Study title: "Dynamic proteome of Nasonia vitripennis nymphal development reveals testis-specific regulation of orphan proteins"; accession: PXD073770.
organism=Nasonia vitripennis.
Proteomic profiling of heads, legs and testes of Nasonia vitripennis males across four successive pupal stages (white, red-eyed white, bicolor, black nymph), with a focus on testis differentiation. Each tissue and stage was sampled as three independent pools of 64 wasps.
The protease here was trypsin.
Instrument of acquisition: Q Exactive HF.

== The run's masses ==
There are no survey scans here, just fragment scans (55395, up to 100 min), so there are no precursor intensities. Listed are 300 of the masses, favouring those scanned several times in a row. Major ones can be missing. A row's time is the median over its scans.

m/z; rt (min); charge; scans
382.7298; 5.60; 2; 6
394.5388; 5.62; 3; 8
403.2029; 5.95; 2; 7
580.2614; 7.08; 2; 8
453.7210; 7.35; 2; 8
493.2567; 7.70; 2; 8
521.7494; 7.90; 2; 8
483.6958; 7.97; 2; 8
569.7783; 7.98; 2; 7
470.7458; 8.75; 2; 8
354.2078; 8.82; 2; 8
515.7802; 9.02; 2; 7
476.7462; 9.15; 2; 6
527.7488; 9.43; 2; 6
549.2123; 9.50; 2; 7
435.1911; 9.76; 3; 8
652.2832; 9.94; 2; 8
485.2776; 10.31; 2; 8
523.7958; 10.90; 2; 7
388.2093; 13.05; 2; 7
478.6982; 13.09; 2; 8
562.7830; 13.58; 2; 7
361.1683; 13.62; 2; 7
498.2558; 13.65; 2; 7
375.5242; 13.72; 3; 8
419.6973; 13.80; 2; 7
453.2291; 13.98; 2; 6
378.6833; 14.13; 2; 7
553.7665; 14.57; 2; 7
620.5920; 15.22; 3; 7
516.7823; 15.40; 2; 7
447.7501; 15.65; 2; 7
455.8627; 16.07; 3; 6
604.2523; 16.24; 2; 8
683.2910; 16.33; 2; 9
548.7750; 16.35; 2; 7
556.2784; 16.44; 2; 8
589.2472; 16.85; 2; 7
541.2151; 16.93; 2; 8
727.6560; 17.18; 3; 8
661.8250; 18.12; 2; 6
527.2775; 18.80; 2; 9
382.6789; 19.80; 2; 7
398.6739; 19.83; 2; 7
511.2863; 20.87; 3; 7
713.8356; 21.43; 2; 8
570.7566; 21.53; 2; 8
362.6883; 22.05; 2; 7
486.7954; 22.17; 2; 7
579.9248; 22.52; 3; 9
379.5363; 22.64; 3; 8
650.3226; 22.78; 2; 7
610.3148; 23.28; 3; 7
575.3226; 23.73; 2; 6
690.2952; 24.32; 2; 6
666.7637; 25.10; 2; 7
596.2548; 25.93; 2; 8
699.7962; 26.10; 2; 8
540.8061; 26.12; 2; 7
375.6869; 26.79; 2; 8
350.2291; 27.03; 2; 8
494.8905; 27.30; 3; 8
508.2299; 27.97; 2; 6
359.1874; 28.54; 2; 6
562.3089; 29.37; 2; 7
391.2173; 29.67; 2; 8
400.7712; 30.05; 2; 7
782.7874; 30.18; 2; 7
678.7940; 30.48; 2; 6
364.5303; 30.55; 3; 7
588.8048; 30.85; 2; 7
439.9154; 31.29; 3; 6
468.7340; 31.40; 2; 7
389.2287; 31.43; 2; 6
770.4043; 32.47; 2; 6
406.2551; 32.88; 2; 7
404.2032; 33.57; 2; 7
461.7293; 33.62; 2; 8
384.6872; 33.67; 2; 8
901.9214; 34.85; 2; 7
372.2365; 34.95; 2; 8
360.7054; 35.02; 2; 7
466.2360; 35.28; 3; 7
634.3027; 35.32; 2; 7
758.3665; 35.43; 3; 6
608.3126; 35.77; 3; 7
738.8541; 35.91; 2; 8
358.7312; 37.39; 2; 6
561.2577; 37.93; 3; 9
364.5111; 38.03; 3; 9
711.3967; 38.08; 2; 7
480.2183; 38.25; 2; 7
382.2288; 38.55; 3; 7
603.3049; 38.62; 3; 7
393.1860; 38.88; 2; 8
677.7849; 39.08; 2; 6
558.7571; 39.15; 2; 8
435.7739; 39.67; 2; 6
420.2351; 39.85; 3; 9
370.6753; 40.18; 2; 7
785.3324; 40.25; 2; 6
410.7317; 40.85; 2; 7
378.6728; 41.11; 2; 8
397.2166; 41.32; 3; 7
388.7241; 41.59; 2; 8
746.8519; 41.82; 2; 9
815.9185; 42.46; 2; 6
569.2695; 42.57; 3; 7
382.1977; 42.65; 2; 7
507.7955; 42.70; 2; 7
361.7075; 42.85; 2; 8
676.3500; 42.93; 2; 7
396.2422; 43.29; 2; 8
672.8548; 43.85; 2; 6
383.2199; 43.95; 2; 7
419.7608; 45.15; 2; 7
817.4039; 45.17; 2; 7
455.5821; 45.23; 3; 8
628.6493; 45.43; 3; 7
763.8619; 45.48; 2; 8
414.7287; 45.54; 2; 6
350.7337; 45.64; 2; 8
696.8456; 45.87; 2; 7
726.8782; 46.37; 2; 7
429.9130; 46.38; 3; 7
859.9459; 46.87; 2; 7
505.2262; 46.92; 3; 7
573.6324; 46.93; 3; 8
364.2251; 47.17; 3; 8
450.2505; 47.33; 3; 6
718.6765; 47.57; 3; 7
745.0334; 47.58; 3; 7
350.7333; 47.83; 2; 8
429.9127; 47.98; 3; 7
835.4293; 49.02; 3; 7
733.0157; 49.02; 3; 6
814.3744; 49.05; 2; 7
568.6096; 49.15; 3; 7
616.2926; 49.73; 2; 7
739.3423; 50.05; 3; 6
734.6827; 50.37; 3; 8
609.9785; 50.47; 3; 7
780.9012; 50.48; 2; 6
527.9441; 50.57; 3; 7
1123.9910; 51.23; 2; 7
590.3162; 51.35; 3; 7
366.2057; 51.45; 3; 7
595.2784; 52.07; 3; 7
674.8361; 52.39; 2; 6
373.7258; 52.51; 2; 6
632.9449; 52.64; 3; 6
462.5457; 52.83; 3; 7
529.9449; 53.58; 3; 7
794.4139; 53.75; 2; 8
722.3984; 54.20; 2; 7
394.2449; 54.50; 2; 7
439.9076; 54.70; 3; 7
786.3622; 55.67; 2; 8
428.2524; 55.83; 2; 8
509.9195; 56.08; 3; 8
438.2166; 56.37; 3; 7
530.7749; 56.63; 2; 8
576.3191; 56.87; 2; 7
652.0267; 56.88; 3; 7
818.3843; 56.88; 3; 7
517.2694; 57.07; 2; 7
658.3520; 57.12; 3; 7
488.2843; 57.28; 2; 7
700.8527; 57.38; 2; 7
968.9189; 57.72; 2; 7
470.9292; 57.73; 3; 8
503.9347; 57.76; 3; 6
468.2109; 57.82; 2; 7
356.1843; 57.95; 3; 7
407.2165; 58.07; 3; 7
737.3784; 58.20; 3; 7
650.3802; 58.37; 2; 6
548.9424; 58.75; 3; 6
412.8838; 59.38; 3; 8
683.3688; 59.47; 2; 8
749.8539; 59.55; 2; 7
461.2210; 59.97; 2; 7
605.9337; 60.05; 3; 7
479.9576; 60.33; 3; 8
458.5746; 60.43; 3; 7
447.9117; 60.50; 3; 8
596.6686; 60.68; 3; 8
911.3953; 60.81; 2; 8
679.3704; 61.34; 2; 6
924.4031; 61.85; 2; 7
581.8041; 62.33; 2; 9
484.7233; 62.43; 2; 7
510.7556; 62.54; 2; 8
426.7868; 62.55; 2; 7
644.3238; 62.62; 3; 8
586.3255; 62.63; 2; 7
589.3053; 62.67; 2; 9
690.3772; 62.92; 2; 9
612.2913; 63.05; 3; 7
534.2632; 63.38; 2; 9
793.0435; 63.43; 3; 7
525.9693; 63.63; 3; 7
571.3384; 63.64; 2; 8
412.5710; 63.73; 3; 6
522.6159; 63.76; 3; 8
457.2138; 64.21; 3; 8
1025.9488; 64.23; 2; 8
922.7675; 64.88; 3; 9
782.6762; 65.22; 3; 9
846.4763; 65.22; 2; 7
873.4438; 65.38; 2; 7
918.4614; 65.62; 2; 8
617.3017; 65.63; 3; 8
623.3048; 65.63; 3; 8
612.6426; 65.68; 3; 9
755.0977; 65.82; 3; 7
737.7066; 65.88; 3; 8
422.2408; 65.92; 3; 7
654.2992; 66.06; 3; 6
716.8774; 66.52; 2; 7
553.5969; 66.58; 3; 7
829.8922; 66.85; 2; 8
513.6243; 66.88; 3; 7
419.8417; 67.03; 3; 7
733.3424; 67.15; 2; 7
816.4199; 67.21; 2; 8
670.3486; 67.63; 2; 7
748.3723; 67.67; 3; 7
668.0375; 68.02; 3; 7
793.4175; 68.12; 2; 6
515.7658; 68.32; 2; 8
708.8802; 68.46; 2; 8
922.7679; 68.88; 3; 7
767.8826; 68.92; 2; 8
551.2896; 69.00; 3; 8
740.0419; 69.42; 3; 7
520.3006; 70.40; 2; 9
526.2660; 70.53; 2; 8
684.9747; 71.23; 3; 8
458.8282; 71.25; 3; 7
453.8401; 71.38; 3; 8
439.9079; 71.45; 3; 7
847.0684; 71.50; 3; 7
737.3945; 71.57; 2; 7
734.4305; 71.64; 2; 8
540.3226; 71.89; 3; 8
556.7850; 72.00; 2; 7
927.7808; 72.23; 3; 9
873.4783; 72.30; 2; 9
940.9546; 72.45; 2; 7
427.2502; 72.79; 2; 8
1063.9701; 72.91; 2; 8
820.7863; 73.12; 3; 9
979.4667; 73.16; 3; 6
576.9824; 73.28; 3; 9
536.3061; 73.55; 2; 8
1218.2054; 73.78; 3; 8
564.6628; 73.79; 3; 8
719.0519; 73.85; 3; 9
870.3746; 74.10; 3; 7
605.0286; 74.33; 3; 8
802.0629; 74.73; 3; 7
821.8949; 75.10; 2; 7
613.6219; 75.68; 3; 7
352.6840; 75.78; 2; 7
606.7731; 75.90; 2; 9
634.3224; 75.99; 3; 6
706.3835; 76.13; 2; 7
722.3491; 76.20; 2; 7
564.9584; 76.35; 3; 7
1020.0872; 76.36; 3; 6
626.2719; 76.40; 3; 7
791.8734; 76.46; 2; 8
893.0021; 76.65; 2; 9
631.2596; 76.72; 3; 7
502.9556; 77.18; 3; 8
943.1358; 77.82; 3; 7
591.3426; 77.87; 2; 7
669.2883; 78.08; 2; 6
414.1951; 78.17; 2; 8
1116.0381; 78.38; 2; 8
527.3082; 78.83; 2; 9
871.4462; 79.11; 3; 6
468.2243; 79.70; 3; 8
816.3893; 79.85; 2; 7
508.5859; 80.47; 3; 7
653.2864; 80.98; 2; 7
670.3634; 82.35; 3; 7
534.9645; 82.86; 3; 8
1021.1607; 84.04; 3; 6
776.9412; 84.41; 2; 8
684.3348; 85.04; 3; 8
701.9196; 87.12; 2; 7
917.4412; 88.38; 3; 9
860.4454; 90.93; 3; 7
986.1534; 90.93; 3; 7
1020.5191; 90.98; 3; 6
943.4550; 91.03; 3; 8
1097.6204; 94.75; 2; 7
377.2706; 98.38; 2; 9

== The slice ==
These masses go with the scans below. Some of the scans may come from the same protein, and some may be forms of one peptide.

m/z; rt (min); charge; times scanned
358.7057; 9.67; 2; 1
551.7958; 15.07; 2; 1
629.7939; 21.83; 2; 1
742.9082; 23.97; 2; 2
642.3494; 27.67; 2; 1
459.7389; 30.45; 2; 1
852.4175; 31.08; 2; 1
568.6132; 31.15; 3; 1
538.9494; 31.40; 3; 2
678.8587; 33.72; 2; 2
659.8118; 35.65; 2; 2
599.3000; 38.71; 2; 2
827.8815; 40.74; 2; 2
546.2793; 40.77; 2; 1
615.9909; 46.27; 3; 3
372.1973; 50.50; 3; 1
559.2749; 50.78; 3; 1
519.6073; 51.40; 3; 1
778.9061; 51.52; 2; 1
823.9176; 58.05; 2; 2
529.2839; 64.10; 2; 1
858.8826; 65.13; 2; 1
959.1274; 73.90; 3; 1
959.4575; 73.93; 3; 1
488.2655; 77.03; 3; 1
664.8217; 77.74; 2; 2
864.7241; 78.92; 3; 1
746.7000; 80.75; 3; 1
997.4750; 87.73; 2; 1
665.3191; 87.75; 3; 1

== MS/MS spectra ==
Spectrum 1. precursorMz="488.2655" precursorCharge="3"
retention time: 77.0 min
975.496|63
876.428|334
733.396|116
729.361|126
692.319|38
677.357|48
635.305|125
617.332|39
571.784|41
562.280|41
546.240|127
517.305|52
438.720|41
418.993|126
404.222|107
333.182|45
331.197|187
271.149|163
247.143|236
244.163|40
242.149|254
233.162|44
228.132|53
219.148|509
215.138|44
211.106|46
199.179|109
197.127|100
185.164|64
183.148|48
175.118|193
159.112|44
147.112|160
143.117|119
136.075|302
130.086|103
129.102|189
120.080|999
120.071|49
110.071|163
Annotation:
y1 147.11
y3 331.20
y6 729.36
y7 876.43
y7++ 438.72
y8 975.50
b3 242.15
y1-H2O 129.10
y1-NH3 130.09
int(VF-CO) 219.15
int(VF) 247.14
int(FNFH) 546.24
imm(H) 110.07
imm(F) 120.08
Best match: AGLVFVFNFHPSK (99%)

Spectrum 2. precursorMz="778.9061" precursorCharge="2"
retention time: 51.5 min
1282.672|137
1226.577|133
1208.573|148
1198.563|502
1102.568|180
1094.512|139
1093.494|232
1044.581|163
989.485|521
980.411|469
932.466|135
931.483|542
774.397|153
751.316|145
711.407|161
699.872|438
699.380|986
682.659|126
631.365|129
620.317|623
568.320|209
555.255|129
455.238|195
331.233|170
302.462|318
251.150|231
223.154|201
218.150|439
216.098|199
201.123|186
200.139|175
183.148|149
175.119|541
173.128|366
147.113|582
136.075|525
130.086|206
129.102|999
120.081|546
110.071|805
Annotation:
y1 147.11
y2 218.15
y3 331.23
y9 989.49
y10 1102.57
y11++ 620.32
b4 455.24
b5 568.32
b11 1226.58
y1-H2O 129.10
y1-NH3 130.09
y2-H2O 200.14
y2-NH3 201.12
b10-H2O++ 555.26
b11-H2O 1208.57
imm(H) 110.07
imm(F) 120.08
Best match: FGIHINEDNSVIAK (99%)

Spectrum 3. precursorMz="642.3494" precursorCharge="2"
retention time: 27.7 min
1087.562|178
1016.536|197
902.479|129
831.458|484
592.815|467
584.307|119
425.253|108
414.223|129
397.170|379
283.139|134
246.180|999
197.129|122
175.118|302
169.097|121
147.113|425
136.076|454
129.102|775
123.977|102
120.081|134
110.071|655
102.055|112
Annotation:
y1 147.11
y9 831.46
y10 902.48
y11 1016.54
y12 1087.56
y13++ 592.82
b2 197.13
y1-H2O 129.10
y13-NH3++ 584.31
int(PAN) 283.14
Best match: VPANAGSATITGPK (90%)

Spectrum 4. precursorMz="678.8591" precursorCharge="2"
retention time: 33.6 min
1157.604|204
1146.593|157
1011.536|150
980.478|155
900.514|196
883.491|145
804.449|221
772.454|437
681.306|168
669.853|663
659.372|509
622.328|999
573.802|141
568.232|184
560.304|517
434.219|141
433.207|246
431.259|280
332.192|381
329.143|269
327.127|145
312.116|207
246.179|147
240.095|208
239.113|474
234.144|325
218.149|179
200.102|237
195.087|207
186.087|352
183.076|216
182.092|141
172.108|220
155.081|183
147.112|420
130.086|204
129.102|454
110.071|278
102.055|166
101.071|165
Annotation:
y1 147.11
y2 218.15
y3 332.19
y4 431.26
y5 560.30
y6 659.37
y7 772.45
y8 900.51
y10 1157.60
b2 200.10
b3 329.14
y1-H2O 129.10
y1-NH3 130.09
y8-NH3 883.49
y9-NH3 1011.54
b2-H2O 182.09
b2-NH3 183.08
b3-NH3 312.12
b5-NH3 568.23
a1 101.07
a2 172.11
p-H2O++ 669.85
int(NA) 186.09
imm(E) 102.06
Best match: QAEQQLVEVNAK (99%)

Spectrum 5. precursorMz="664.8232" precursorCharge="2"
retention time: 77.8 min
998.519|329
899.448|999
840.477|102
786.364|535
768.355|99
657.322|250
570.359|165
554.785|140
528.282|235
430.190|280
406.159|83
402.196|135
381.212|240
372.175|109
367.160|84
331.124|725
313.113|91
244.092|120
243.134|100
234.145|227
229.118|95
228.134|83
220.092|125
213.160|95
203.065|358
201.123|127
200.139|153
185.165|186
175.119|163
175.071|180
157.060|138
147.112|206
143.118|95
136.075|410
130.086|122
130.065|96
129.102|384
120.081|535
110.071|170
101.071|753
Annotation:
y1 147.11
y2 234.15
y3 381.21
y4 528.28
y5 657.32
y6 786.36
y7 899.45
y8 998.52
b2 203.07
b3 331.12
b4 430.19
y1-H2O 129.10
y1-NH3 130.09
y6-H2O 768.36
y9-H2O++ 554.79
b3-H2O 313.11
a2 175.07
a4 402.20
int(VI-CO) 185.17
int(QV-CO) 200.14
int(VI) 213.16
int(QV) 228.13
int(IE) 243.13
int(DQ) 244.09
int(IEE) 372.18
int(EEF) 406.16
imm(Q) 101.07
imm(F) 120.08
Best match: SDQVIEEFFSK (99%)

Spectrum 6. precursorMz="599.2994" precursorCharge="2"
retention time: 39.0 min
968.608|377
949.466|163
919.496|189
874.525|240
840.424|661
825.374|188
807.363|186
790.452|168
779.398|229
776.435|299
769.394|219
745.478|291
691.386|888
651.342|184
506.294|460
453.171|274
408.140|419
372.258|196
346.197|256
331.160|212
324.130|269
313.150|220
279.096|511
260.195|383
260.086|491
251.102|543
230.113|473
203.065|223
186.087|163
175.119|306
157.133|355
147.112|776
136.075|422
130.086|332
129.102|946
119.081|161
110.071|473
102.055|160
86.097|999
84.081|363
Annotation:
y1 175.12
y5 651.34
y6 779.40
a2 157.13
imm(L/I) 86.10
imm(E) 102.06
imm(Y) 136.08
Best match: AISM[Oxidation]QYAELR (90%)
Further peaks fit a co-eluting peptide: ADHEVSVSILK/2 at m/z 599.33, with y1 147.11, y2 260.20, b3 324.13, b4 453.17, y7 745.48, b8 825.37, y8 874.53

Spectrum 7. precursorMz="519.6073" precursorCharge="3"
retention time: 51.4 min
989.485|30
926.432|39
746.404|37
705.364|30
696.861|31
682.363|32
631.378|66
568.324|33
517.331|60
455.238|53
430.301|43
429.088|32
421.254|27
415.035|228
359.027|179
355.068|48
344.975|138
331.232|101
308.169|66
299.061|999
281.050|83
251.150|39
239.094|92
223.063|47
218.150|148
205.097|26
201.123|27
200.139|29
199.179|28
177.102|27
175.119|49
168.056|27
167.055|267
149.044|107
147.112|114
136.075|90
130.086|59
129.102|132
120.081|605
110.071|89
Same neutral mass as scan 2, in a different charge state and at about the same time. Shared peaks include scan 2's b4, b5, y1, y2, y3 and y9.
Annotation:
y1 147.11
y2 218.15
y3 331.23
y4 430.30
y5 517.33
y6 631.38
y7 746.40
y9 989.49
y13++ 705.36
b2 205.10
b4 455.24
b5 568.32
b6 682.36
b8 926.43
y1-H2O 129.10
y1-NH3 130.09
y2-H2O 200.14
y2-NH3 201.12
a2 177.10
int(GIH) 308.17
int(GIHI) 421.25
imm(H) 110.07
imm(F) 120.08
Best match: FGIHINEDNSVIAK (99%)

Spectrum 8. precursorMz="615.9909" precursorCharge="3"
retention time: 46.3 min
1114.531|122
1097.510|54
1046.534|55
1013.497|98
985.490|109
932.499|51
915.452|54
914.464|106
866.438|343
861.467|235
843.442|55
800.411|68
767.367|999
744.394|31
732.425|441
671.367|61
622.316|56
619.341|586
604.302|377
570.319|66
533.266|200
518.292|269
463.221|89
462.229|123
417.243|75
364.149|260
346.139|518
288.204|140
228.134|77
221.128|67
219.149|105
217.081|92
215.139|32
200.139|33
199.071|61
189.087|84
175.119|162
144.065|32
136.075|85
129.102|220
Annotation:
y1 175.12
y2 288.20
y3 417.24
y4 518.29
y5 619.34
y6 732.43
y7 861.47
y8 932.50
y9 1046.53
b2 200.14
b6 570.32
b7 671.37
b8 800.41
b9 914.46
b10 985.49
b11 1114.53
y7-H2O 843.44
b11-NH3 1097.51
int(LT) 215.14
Best match: AKGALETENAELTTELR (98%)

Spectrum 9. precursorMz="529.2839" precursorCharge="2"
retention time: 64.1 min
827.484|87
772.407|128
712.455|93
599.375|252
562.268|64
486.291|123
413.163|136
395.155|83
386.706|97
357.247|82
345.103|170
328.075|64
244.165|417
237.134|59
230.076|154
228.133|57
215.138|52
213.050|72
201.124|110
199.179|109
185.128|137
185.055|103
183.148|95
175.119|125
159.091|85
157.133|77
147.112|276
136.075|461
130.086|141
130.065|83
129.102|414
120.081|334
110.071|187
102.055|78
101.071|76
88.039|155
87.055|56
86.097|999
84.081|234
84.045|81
Annotation:
y1 147.11
y2 244.17
y3 357.25
y4 486.29
y5 599.38
y6 712.46
y7 827.48
b2 230.08
b3 345.10
y1-H2O 129.10
y1-NH3 130.09
b2-NH3 213.05
b3-NH3 328.08
a1 88.04
imm(E-H2O) 84.05
imm(K-NH3) 84.08
imm(L/I) 86.10
imm(N) 87.06
imm(E) 102.06
Best match: DNDLIELPK at M+1 (99%)

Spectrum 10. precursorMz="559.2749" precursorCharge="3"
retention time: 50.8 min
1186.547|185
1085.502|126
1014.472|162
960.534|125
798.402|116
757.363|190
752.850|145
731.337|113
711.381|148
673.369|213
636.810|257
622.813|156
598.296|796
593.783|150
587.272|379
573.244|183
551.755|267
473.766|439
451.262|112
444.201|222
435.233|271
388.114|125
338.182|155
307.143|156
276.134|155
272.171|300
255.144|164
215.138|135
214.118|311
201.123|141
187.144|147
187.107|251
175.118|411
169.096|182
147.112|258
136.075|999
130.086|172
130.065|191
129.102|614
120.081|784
Annotation:
y1 147.11
y2 307.14
y3 444.20
y4 573.24
y6 757.36
y8 1014.47
y9 1085.50
y10 1186.55
y10++ 593.78
y12++ 731.34
b2 214.12
y1-H2O 129.10
y1-NH3 130.09
imm(F) 120.08
Best match: VNFQTAEQAIEHC[Carbamidomethyl]K at M+1 (90%)

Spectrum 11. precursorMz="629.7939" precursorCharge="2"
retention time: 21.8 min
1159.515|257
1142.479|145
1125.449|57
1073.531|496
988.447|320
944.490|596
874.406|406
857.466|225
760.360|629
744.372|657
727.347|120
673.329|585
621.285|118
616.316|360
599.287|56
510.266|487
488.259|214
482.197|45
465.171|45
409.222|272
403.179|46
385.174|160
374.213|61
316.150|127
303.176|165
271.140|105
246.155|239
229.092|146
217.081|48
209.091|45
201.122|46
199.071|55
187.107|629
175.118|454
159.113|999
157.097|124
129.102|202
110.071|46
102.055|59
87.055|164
Annotation:
y1 175.12
y2 246.16
y3 409.22
y4 510.27
y5 673.33
y6 760.36
y7 874.41
y8 988.45
y10 1159.52
b2 157.10
b3 271.14
y10-NH3 1142.48
b5-NH3 482.20
a2 129.10
p-NH3++ 621.29
int(NN) 229.09
imm(N) 87.06
Best match: VGNNNSYTYAR (99%)
Further peaks fit a co-eluting peptide: SVESLQQNAQR/2 at m/z 630.32, with b2 187.11, y2 303.18, b3 316.15, y3 374.21, b4 403.18, y4 488.26, y5 616.32, y6 744.37, y8 944.49, y9 1073.53

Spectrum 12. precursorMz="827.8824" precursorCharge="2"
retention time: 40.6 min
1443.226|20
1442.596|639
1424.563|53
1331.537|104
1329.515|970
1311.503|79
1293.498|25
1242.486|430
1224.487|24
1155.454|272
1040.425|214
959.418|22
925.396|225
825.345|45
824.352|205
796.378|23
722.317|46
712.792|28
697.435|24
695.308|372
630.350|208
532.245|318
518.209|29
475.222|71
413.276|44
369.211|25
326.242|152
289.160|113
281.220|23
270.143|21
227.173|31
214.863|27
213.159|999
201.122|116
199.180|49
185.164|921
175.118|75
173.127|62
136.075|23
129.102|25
Annotation:
y1 175.12
y2 289.16
y4 475.22
y5 532.25
y6 695.31
y7 824.35
y8 925.40
y9 1040.43
y10 1155.45
y11 1242.49
y12 1329.52
y13 1442.60
b2 213.16
b3 326.24
b4 413.28
y11-H2O 1224.49
y12-H2O 1311.50
y13-H2O++ 712.79
a2 185.16
int(LS-CO) 173.13
int(IL-CO) 199.18
int(LS) 201.12
int(IL) 227.17
imm(Y) 136.08
Best match: VILSSDDTEYGGENR (99%)

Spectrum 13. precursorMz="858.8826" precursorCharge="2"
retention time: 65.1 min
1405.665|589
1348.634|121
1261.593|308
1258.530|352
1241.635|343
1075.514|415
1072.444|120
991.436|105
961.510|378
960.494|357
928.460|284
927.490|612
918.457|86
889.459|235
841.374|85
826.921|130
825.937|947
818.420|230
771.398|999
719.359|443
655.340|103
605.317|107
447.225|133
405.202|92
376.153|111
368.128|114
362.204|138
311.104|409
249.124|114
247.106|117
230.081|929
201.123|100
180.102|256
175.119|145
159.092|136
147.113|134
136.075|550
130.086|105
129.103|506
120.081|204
Annotation:
y1 147.11
y3 405.20
y5 605.32
y6 719.36
y7 818.42
y8 889.46
y9 960.49
y10 1075.51
y11 1261.59
y12 1348.63
y13 1405.67
b2 311.10
b3 368.13
y1-H2O 129.10
y1-NH3 130.09
b2-CH4SO 247.11
imm(Y) 136.08
imm(W) 159.09
Best match: YM[Oxidation]GSWDAAVNSLEEK at M+1 (99%)

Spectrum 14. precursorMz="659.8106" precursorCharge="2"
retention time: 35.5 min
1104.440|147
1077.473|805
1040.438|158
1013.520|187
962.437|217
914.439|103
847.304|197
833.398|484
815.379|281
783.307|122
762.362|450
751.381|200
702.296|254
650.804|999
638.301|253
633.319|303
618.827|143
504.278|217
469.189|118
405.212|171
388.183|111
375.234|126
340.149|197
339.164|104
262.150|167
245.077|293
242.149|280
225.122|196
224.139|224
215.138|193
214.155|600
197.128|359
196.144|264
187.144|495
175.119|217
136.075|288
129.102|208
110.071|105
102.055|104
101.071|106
Annotation:
y1 175.12
y2 262.15
y3 375.23
y4 504.28
y5 633.32
y6 762.36
y7 833.40
y8 962.44
y9 1077.47
b2 242.15
b2-H2O 224.14
b2-NH3 225.12
b3-H2O 339.16
b3-NH3 340.15
b4-NH3 469.19
b9-NH3 1040.44
a1 101.07
a2 214.16
p-H2O++ 650.80
int(DE) 245.08
imm(E) 102.06
Best match: QLDEAEEEISR (99%)

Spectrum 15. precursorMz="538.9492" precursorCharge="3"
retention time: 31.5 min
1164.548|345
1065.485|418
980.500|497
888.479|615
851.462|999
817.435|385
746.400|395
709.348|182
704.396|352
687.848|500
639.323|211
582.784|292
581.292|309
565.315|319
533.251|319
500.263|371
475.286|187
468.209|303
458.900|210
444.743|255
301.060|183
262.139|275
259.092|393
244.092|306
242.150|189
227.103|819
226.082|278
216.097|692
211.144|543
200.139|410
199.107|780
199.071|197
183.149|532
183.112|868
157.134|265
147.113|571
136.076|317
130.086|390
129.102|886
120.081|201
Annotation:
y1 147.11
y2 262.14
y6 746.40
y7 817.44
y8 888.48
y8++ 444.74
y10++ 565.32
y1-H2O 129.10
y1-NH3 130.09
y9-NH3++ 500.26
b4-H2O 468.21
b5-H2O 581.29
b6-H2O 709.35
a2 200.14
Best match: QVEELQAANEKLDK (90%)

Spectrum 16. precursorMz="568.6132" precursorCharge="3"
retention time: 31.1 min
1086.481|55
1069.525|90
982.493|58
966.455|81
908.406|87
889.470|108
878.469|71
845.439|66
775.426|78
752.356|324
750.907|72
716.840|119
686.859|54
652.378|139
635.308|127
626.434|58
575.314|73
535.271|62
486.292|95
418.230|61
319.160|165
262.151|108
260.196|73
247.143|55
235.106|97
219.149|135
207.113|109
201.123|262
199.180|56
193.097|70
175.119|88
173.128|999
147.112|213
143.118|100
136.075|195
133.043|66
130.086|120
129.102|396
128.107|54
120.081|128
Annotation:
y1 147.11
y3 319.16
y4 418.23
y8 845.44
y9 982.49
y10 1069.53
y10++ 535.27
y13++ 716.84
y14++ 752.36
b2 201.12
b6 635.31
y1-H2O 129.10
y1-NH3 130.09
a2 173.13
int(AY-CO) 207.11
int(AY) 235.11
imm(Y) 136.08
Best match: TVAYAESHDQALVGDK (99%)

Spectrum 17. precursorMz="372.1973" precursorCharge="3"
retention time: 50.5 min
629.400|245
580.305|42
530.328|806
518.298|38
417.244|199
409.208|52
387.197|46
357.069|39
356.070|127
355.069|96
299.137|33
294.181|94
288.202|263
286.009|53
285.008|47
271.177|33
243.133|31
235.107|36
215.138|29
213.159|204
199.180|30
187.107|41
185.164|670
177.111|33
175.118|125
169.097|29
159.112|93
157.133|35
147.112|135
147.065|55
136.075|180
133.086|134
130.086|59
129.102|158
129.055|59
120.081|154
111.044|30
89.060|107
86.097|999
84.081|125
Annotation:
y1 147.11
y2 294.18
y3 409.21
b2 187.11
y1-H2O 129.10
y1-NH3 130.09
b2-H2O 169.10
a2 159.11
imm(K-NH3) 84.08
imm(L/I) 86.10
imm(F) 120.08
imm(Y) 136.08
Best match: SVKDYLDFK (99%)

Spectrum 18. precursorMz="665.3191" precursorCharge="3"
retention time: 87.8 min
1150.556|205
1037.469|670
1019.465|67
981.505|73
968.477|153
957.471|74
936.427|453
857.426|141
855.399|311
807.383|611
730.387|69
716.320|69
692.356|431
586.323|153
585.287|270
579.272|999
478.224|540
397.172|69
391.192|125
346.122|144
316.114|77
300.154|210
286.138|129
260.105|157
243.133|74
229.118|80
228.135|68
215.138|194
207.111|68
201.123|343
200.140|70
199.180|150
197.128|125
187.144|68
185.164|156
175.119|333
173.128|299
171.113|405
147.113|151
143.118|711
Annotation:
y1 175.12
y3 391.19
y4 478.22
y5 579.27
y6 692.36
y7 807.38
y8 936.43
y9 1037.47
y10 1150.56
b2 171.11
b3 300.15
b6 585.29
b7 716.32
b9 957.47
y9-H2O 1019.47
a2 143.12
int(LT-CO) 187.14
int(LT-H2O) 197.13
int(DL-CO) 201.12
int(LT) 215.14
int(DL) 229.12
int(LE) 243.13
int(MQ) 260.11
int(ADV) 286.14
int(EAD) 316.11
int(TED) 346.12
Best match: GLEADVMQLTEDLTSSER (99%)

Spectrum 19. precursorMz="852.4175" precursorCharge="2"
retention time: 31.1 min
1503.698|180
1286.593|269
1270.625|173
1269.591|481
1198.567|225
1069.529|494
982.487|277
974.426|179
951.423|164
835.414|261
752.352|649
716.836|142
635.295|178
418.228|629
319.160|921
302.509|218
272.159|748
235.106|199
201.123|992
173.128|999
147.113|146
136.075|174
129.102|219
The same neutral mass as scan 16, at another charge and at about the same time. Recurring here: scan 16's b6, y1, y3, y4, y9, y10, y13++ and y14++.
Annotation:
y1 147.11
y3 319.16
y4 418.23
y9 982.49
y10 1069.53
y11 1198.57
y12 1269.59
y13++ 716.84
y14 1503.70
y14++ 752.35
b2 201.12
b3 272.16
b6 635.30
b9 974.43
b12 1286.59
y1-H2O 129.10
a2 173.13
int(AY) 235.11
imm(Y) 136.08
Best match: TVAYAESHDQALVGDK (99%)

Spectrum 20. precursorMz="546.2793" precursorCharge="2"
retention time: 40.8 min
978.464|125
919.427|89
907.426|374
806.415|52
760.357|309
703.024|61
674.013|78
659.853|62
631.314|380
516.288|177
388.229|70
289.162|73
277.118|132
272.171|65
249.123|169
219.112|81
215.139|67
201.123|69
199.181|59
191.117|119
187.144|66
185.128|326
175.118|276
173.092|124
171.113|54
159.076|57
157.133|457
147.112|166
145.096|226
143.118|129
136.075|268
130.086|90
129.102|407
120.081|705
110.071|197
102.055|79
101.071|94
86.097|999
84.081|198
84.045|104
Annotation:
y1 175.12
y2 289.16
y3 388.23
y4 516.29
y5 631.31
y6 760.36
y7 907.43
y8 978.46
b2 185.13
a2 157.13
int(AF-CO) 191.12
int(AF) 219.11
int(FE-CO) 249.12
int(FE) 277.12
imm(E-H2O) 84.05
imm(L/I) 86.10
imm(Q) 101.07
imm(E) 102.06
imm(F) 120.08
Best match: LAFEDQVNR (99%)

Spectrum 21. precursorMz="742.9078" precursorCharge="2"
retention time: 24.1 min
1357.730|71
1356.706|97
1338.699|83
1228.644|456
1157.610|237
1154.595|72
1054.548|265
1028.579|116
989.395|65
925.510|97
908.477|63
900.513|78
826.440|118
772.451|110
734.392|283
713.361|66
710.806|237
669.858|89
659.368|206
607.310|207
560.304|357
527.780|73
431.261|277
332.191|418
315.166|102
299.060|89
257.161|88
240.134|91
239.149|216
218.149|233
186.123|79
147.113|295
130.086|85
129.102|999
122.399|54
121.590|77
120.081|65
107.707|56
Against scan 4, the neutral mass is about 128.10 Da heavier. Recurring here: that scan's y2, y3, y4, y5, y6, y7, y8 and y10.
Annotation:
y1 147.11
y2 218.15
y3 332.19
y4 431.26
y5 560.30
y6 659.37
y7 772.45
y8 900.51
y9 1028.58
y10 1157.61
y11 1228.64
y12 1356.71
b2 257.16
b6 713.36
b7 826.44
b8 925.51
b9 1054.55
b9++ 527.78
b12 1338.70
b12++ 669.86
y1-H2O 129.10
y1-NH3 130.09
y3-NH3 315.17
b2-H2O 239.15
b2-NH3 240.13
b8-NH3 908.48
p-NH3++ 734.39
Best match: KQAEQQLVEVNAK (99%)

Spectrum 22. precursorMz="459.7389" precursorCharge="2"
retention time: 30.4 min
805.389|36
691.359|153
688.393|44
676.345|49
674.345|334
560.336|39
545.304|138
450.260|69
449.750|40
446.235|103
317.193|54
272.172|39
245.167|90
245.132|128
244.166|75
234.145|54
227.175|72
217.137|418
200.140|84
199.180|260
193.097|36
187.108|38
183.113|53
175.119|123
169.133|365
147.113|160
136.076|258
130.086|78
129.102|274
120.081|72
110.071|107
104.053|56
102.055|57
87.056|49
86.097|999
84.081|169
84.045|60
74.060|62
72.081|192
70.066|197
Annotation:
y1 175.12
y3 317.19
y4 446.24
y5 545.30
y6 674.35
y7 805.39
b2 245.13
a2 217.14
imm(V) 72.08
imm(E-H2O) 84.05
imm(L/I) 86.10
imm(E) 102.06
imm(M) 104.05
Best match: LMEVEAAR (99%)

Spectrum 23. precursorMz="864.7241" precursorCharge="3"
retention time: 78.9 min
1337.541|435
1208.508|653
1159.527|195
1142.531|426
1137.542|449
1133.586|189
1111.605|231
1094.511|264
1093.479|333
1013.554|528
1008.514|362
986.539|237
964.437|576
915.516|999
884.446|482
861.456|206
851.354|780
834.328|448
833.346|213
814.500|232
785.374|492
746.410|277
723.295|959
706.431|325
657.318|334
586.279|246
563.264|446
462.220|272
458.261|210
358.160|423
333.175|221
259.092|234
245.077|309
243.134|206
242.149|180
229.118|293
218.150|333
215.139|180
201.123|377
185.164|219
Annotation:
y2 218.15
y3 333.18
y4 462.22
y5 563.26
y6 723.30
y7 851.35
y8 964.44
y9 1093.48
y10 1208.51
y11 1337.54
b2 201.12
b5 586.28
b6 657.32
b7 785.37
b8 884.45
b10 1142.53
y7-H2O 833.35
y7-NH3 834.33
int(EL-CO) 215.14
int(VE) 229.12
int(LQ) 242.15
int(EL) 243.13
int(ED) 245.08
int(EE) 259.09
int(VEE) 358.16
Best match: ISEQQAQVEELEDELQC[Carbamidomethyl]TEDAK (99%)

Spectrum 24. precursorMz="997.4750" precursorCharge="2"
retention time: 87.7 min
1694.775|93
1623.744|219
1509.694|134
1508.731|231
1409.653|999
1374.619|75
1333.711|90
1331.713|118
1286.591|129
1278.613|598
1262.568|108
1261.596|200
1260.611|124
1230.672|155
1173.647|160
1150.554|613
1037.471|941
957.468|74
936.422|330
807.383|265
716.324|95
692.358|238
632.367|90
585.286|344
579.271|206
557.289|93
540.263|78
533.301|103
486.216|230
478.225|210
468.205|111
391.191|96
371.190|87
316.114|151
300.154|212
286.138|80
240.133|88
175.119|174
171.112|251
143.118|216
Same neutral mass as scan 18, at another charge and at about the same time. Recurring here: that scan's y3, y4, y5, y6, y7, y8, y9 and y10.
Annotation:
y1 175.12
y3 391.19
y4 478.23
y5 579.27
y6 692.36
y7 807.38
y8 936.42
y9 1037.47
y10 1150.55
y11 1278.61
y12 1409.65
y13 1508.73
y14 1623.74
y15 1694.78
b2 171.11
b3 300.15
b4 371.19
b5 486.22
b6 585.29
b7 716.32
b9 957.47
y11-H2O 1260.61
y11-NH3 1261.60
b5-H2O 468.21
a2 143.12
a6 557.29
int(ADV) 286.14
int(EAD) 316.11
Best match: GLEADVMQLTEDLTSSER (99%)

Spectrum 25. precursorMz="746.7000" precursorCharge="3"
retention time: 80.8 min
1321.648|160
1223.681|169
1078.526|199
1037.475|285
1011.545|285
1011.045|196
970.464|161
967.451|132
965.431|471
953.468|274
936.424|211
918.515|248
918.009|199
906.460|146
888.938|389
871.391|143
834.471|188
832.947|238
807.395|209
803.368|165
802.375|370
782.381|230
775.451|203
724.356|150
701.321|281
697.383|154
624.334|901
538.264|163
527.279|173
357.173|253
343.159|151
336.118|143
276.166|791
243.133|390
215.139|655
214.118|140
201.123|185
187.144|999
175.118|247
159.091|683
Annotation:
y1 175.12
y7 807.40
y8 936.42
y9 1037.48
Best match: VKGLEADVM[Oxidation]Q[Deamidated]LTEDLTSSER (40%) or VKGLEADVM[Oxidation]QLTEDLTSSER at M+1 (20%) or other (40%)
Deamidation and a 13C precursor both add about 1 Da.

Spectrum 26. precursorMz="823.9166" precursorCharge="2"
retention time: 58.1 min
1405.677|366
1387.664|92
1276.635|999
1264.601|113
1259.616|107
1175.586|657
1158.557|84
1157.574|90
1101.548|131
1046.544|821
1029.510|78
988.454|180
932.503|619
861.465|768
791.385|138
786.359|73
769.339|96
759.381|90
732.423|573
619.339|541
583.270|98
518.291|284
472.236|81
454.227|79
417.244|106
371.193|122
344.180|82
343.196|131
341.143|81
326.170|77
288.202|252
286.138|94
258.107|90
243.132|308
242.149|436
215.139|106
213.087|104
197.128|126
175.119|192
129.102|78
Compared with scan 8, this peptide measures about 199.13 Da lighter. The peaks in common include scan 8's y2, y3, y4, y5, y6, y7, y8 and y9. Shifted by that mass: that scan's b6 to 371.19 (b4 here), b7 to 472.24 (b5 here), b10 to 786.36 (b8 here).
Annotation:
y1 175.12
y2 288.20
y3 417.24
y4 518.29
y5 619.34
y6 732.42
y7 861.47
y8 932.50
y9 1046.54
y10 1175.59
y11 1276.64
y12 1405.68
b3 242.15
b4 371.19
b5 472.24
b8 786.36
y9-NH3 1029.51
y10-H2O 1157.57
y10-NH3 1158.56
y11-NH3 1259.62
y12-H2O 1387.66
b5-H2O 454.23
b6-H2O 583.27
b8-NH3 769.34
a4 343.20
int(LT-H2O) 197.13
int(LT) 215.14
int(LE) 243.13
int(LET-H2O) 326.17
int(LET) 344.18
Best match: GALETENAELTTELR (99%)

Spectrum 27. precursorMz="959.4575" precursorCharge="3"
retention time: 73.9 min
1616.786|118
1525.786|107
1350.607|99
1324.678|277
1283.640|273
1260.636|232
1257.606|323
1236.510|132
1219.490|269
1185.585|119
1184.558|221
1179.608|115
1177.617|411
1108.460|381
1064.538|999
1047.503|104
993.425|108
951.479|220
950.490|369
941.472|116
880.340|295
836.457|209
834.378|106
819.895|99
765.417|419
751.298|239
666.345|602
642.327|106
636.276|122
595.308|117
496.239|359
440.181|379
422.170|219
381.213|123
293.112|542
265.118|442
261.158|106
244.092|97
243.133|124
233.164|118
Annotation:
y5 636.28
y6 751.30
y7 880.34
y8 993.43
y9 1108.46
y10 1236.51
b10 1184.56
b11 1283.64
b11++ 642.33
b13 1525.79
b16++ 941.47
y10-NH3 1219.49
Best match: KVLDEELNENVLEIQDIEDSNC[Carbamidomethyl]QK at M+2 (90%)

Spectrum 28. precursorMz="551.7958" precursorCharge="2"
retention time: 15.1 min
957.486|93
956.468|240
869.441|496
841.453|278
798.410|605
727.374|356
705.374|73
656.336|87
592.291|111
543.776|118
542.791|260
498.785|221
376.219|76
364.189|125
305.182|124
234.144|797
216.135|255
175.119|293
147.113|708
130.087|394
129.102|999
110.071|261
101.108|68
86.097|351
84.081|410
Annotation:
y1 147.11
y2 234.14
y3 305.18
y4 376.22
b6 656.34
b7 727.37
b7++ 364.19
b8 798.41
b9 869.44
b10 956.47
y1-H2O 129.10
y1-NH3 130.09
y2-H2O 216.14
a9 841.45
p-H2O++ 542.79
imm(K-NH3) 84.08
imm(L/I) 86.10
imm(K) 101.11
Best match: AARDELAAASK (99%)

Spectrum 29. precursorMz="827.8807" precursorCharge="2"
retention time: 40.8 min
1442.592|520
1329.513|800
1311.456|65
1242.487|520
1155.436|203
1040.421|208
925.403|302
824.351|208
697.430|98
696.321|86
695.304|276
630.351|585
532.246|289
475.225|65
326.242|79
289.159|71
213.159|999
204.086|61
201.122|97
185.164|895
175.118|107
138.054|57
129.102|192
The same precursor as scan 12 and at about the same time. Recurring here: that scan's y6, y7, y8, y9, y10, y11, y12 and y13.
Annotation:
y1 175.12
y2 289.16
y4 475.23
y5 532.25
y6 695.30
y7 824.35
y8 925.40
y9 1040.42
y10 1155.44
y11 1242.49
y12 1329.51
y13 1442.59
b2 213.16
b3 326.24
a2 185.16
int(LS) 201.12
Best match: VILSSDDTEYGGENR (99%)

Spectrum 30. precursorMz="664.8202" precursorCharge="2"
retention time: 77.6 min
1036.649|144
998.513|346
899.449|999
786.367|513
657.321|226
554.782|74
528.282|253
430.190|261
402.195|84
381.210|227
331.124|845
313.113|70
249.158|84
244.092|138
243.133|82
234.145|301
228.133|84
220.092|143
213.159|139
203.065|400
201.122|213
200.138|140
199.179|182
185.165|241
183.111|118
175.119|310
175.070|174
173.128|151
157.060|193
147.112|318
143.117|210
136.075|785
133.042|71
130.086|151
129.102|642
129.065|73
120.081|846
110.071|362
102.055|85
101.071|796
The same precursor as scan 5 and at about the same time. Shared peaks include scan 5's y1, y2, y3, y4, y5, y6, y7 and y8.
Annotation:
y1 147.11
y2 234.15
y3 381.21
y4 528.28
y5 657.32
y6 786.37
y7 899.45
y8 998.51
b2 203.07
b3 331.12
b4 430.19
y1-H2O 129.10
y1-NH3 130.09
y9-H2O++ 554.78
b3-H2O 313.11
a2 175.07
a4 402.20
int(VI-CO) 185.17
int(QV-CO) 200.14
int(VI) 213.16
int(QV) 228.13
int(IE) 243.13
int(DQ) 244.09
imm(Q) 101.07
imm(E) 102.06
imm(F) 120.08
Best match: SDQVIEEFFSK (99%)

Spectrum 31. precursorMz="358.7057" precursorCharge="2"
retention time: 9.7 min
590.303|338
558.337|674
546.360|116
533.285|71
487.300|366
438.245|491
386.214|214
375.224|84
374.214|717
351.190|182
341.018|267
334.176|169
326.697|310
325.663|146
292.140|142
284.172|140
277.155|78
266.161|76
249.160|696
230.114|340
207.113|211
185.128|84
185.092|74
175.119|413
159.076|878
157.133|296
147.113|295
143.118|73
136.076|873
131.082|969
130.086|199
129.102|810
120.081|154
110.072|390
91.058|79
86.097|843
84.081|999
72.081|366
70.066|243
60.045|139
Annotation:
y1 175.12
y3 374.21
y4 487.30
y5 558.34
b2 159.08
b3 230.11
a1 60.05
a2 131.08
imm(L/I) 86.10
Best match: SAAIAQR (95%)

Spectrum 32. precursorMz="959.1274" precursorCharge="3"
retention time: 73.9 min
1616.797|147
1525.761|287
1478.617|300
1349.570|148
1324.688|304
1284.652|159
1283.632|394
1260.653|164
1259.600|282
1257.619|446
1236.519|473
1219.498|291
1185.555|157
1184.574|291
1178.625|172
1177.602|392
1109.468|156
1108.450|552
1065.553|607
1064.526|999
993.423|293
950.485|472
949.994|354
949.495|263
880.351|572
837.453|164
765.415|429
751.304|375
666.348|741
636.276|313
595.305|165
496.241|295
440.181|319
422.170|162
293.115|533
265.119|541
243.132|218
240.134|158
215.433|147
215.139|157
Annotation:
y5 636.28
y6 751.30
y7 880.35
y8 993.42
y9 1108.45
y10 1236.52
y11 1349.57
y12 1478.62
b10 1184.57
b11 1283.63
b13 1525.76
y10-NH3 1219.50
Best match: KVLDEELNENVLEIQDIEDSNC[Carbamidomethyl]QK at M+1 (90%)

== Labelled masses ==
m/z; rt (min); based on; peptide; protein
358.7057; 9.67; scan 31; SAAIAQR; Myosin heavy chain, non-muscle (A0A7M7PWB7)
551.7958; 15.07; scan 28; AARDELAAASK; Myosin heavy chain, non-muscle (A0A7M7PWB7)
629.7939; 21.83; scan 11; VGNNNSYTYAR; 1,4-alpha-glucan branching enzyme (A0A7M7H6I2)
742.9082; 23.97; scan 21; KQAEQQLVEVNAK; Myosin heavy chain, non-muscle (A0A7M7PWB7)
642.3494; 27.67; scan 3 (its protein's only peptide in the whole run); VPANAGSATITGPK; E3 ubiquitin-protein ligase (A0A7M7IY40) (rests on one peptide)
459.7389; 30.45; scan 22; LMEVEAAR; Myosin heavy chain, non-muscle (A0A7M7PWB7)
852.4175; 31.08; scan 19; TVAYAESHDQALVGDK; 1,4-alpha-glucan branching enzyme (A0A7M7H6I2)
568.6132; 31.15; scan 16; TVAYAESHDQALVGDK; 1,4-alpha-glucan branching enzyme (A0A7M7H6I2)
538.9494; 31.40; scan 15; QVEELQAANEKLDK; Myosin heavy chain, non-muscle (A0A7M7PWB7)
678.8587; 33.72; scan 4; QAEQQLVEVNAK; Myosin heavy chain, non-muscle (A0A7M7PWB7)
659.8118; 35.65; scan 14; QLDEAEEEISR; Myosin heavy chain, non-muscle (A0A7M7PWB7)
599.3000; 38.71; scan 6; AISM[Oxidation]QYAELR; Myosin heavy chain, non-muscle (A0A7M7PWB7)
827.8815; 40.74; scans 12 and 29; VILSSDDTEYGGENR; 1,4-alpha-glucan branching enzyme (A0A7M7H6I2)
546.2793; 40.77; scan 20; LAFEDQVNR; CFA20 domain-containing protein (A0A7M7LNP3)
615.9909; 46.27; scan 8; AKGALETENAELTTELR; Myosin heavy chain, non-muscle (A0A7M7PWB7)
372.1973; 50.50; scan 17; SVKDYLDFK; CFA20 domain-containing protein (A0A7M7LNP3)
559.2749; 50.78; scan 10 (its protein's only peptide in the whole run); VNFQTAEQAIEHC[Carbamidomethyl]K at M+1; NADH dehydrogenase [ubiquinone] iron-sulfur protein 4, mitochondrial (A0A7M6UDI1) (rests on one peptide)
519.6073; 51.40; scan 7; FGIHINEDNSVIAK; 1,4-alpha-glucan branching enzyme (A0A7M7H6I2)
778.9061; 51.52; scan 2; FGIHINEDNSVIAK; 1,4-alpha-glucan branching enzyme (A0A7M7H6I2)
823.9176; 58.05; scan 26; GALETENAELTTELR; Myosin heavy chain, non-muscle (A0A7M7PWB7)
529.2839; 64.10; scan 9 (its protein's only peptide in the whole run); DNDLIELPK at M+1; Ras suppressor protein 1 (A0A7M7G6H9) (rests on one peptide)
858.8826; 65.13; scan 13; YM[Oxidation]GSWDAAVNSLEEK at M+1; 1,4-alpha-glucan branching enzyme (A0A7M7H6I2)
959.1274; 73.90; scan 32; KVLDEELNENVLEIQDIEDSNC[Carbamidomethyl]QK at M+1; CFA20 domain-containing protein (A0A7M7LNP3)
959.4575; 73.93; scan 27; KVLDEELNENVLEIQDIEDSNC[Carbamidomethyl]QK at M+2; CFA20 domain-containing protein (A0A7M7LNP3)
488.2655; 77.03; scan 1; AGLVFVFNFHPSK; 1,4-alpha-glucan branching enzyme (A0A7M7H6I2)
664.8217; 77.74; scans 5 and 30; SDQVIEEFFSK; CFA20 domain-containing protein (A0A7M7LNP3)
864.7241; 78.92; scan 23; ISEQQAQVEELEDELQC[Carbamidomethyl]TEDAK; Myosin heavy chain, non-muscle (A0A7M7PWB7)
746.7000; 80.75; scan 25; VKGLEADVM[Oxidation]Q[Deamidated]LTEDLTSSER (only a guess); Myosin heavy chain, non-muscle (A0A7M7PWB7), if the peptide is right
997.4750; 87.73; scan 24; GLEADVMQLTEDLTSSER; Myosin heavy chain, non-muscle (A0A7M7PWB7)
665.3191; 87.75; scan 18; GLEADVMQLTEDLTSSER; Myosin heavy chain, non-muscle (A0A7M7PWB7)

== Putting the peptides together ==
- Scans 1, 2, 7, 11, 12, 13, 16, 19 and 29: 6 peptides of 1,4-alpha-glucan branching enzyme (100118463, A0A7M7H6I2). These scans cover residues 66-79, 468-483, 549-559, 574-588, 614-626 and 643-657 of its 694 residues.
- Scans 4, 6, 8, 14, 15, 18, 21, 22, 23, 24, 26, 28 and 31: 12 peptides of Myosin heavy chain, non-muscle (A0A7M7PWB7). These scans cover residues 1236-1252, 1266-1286, 1418-1431, 1473-1482, 1552-1573, 1624-1630, 1677-1687, 1695-1712 and 1896-1906 of its 2009 residues. Scan 25 may belong here too.
- Scans 5, 17, 20, 27, 30 and 32: 4 peptides of CFA20 domain-containing protein (A0A7M7LNP3). These scans cover residues 32-55, 242-252, 257-265 and 314-322 of its 379 residues.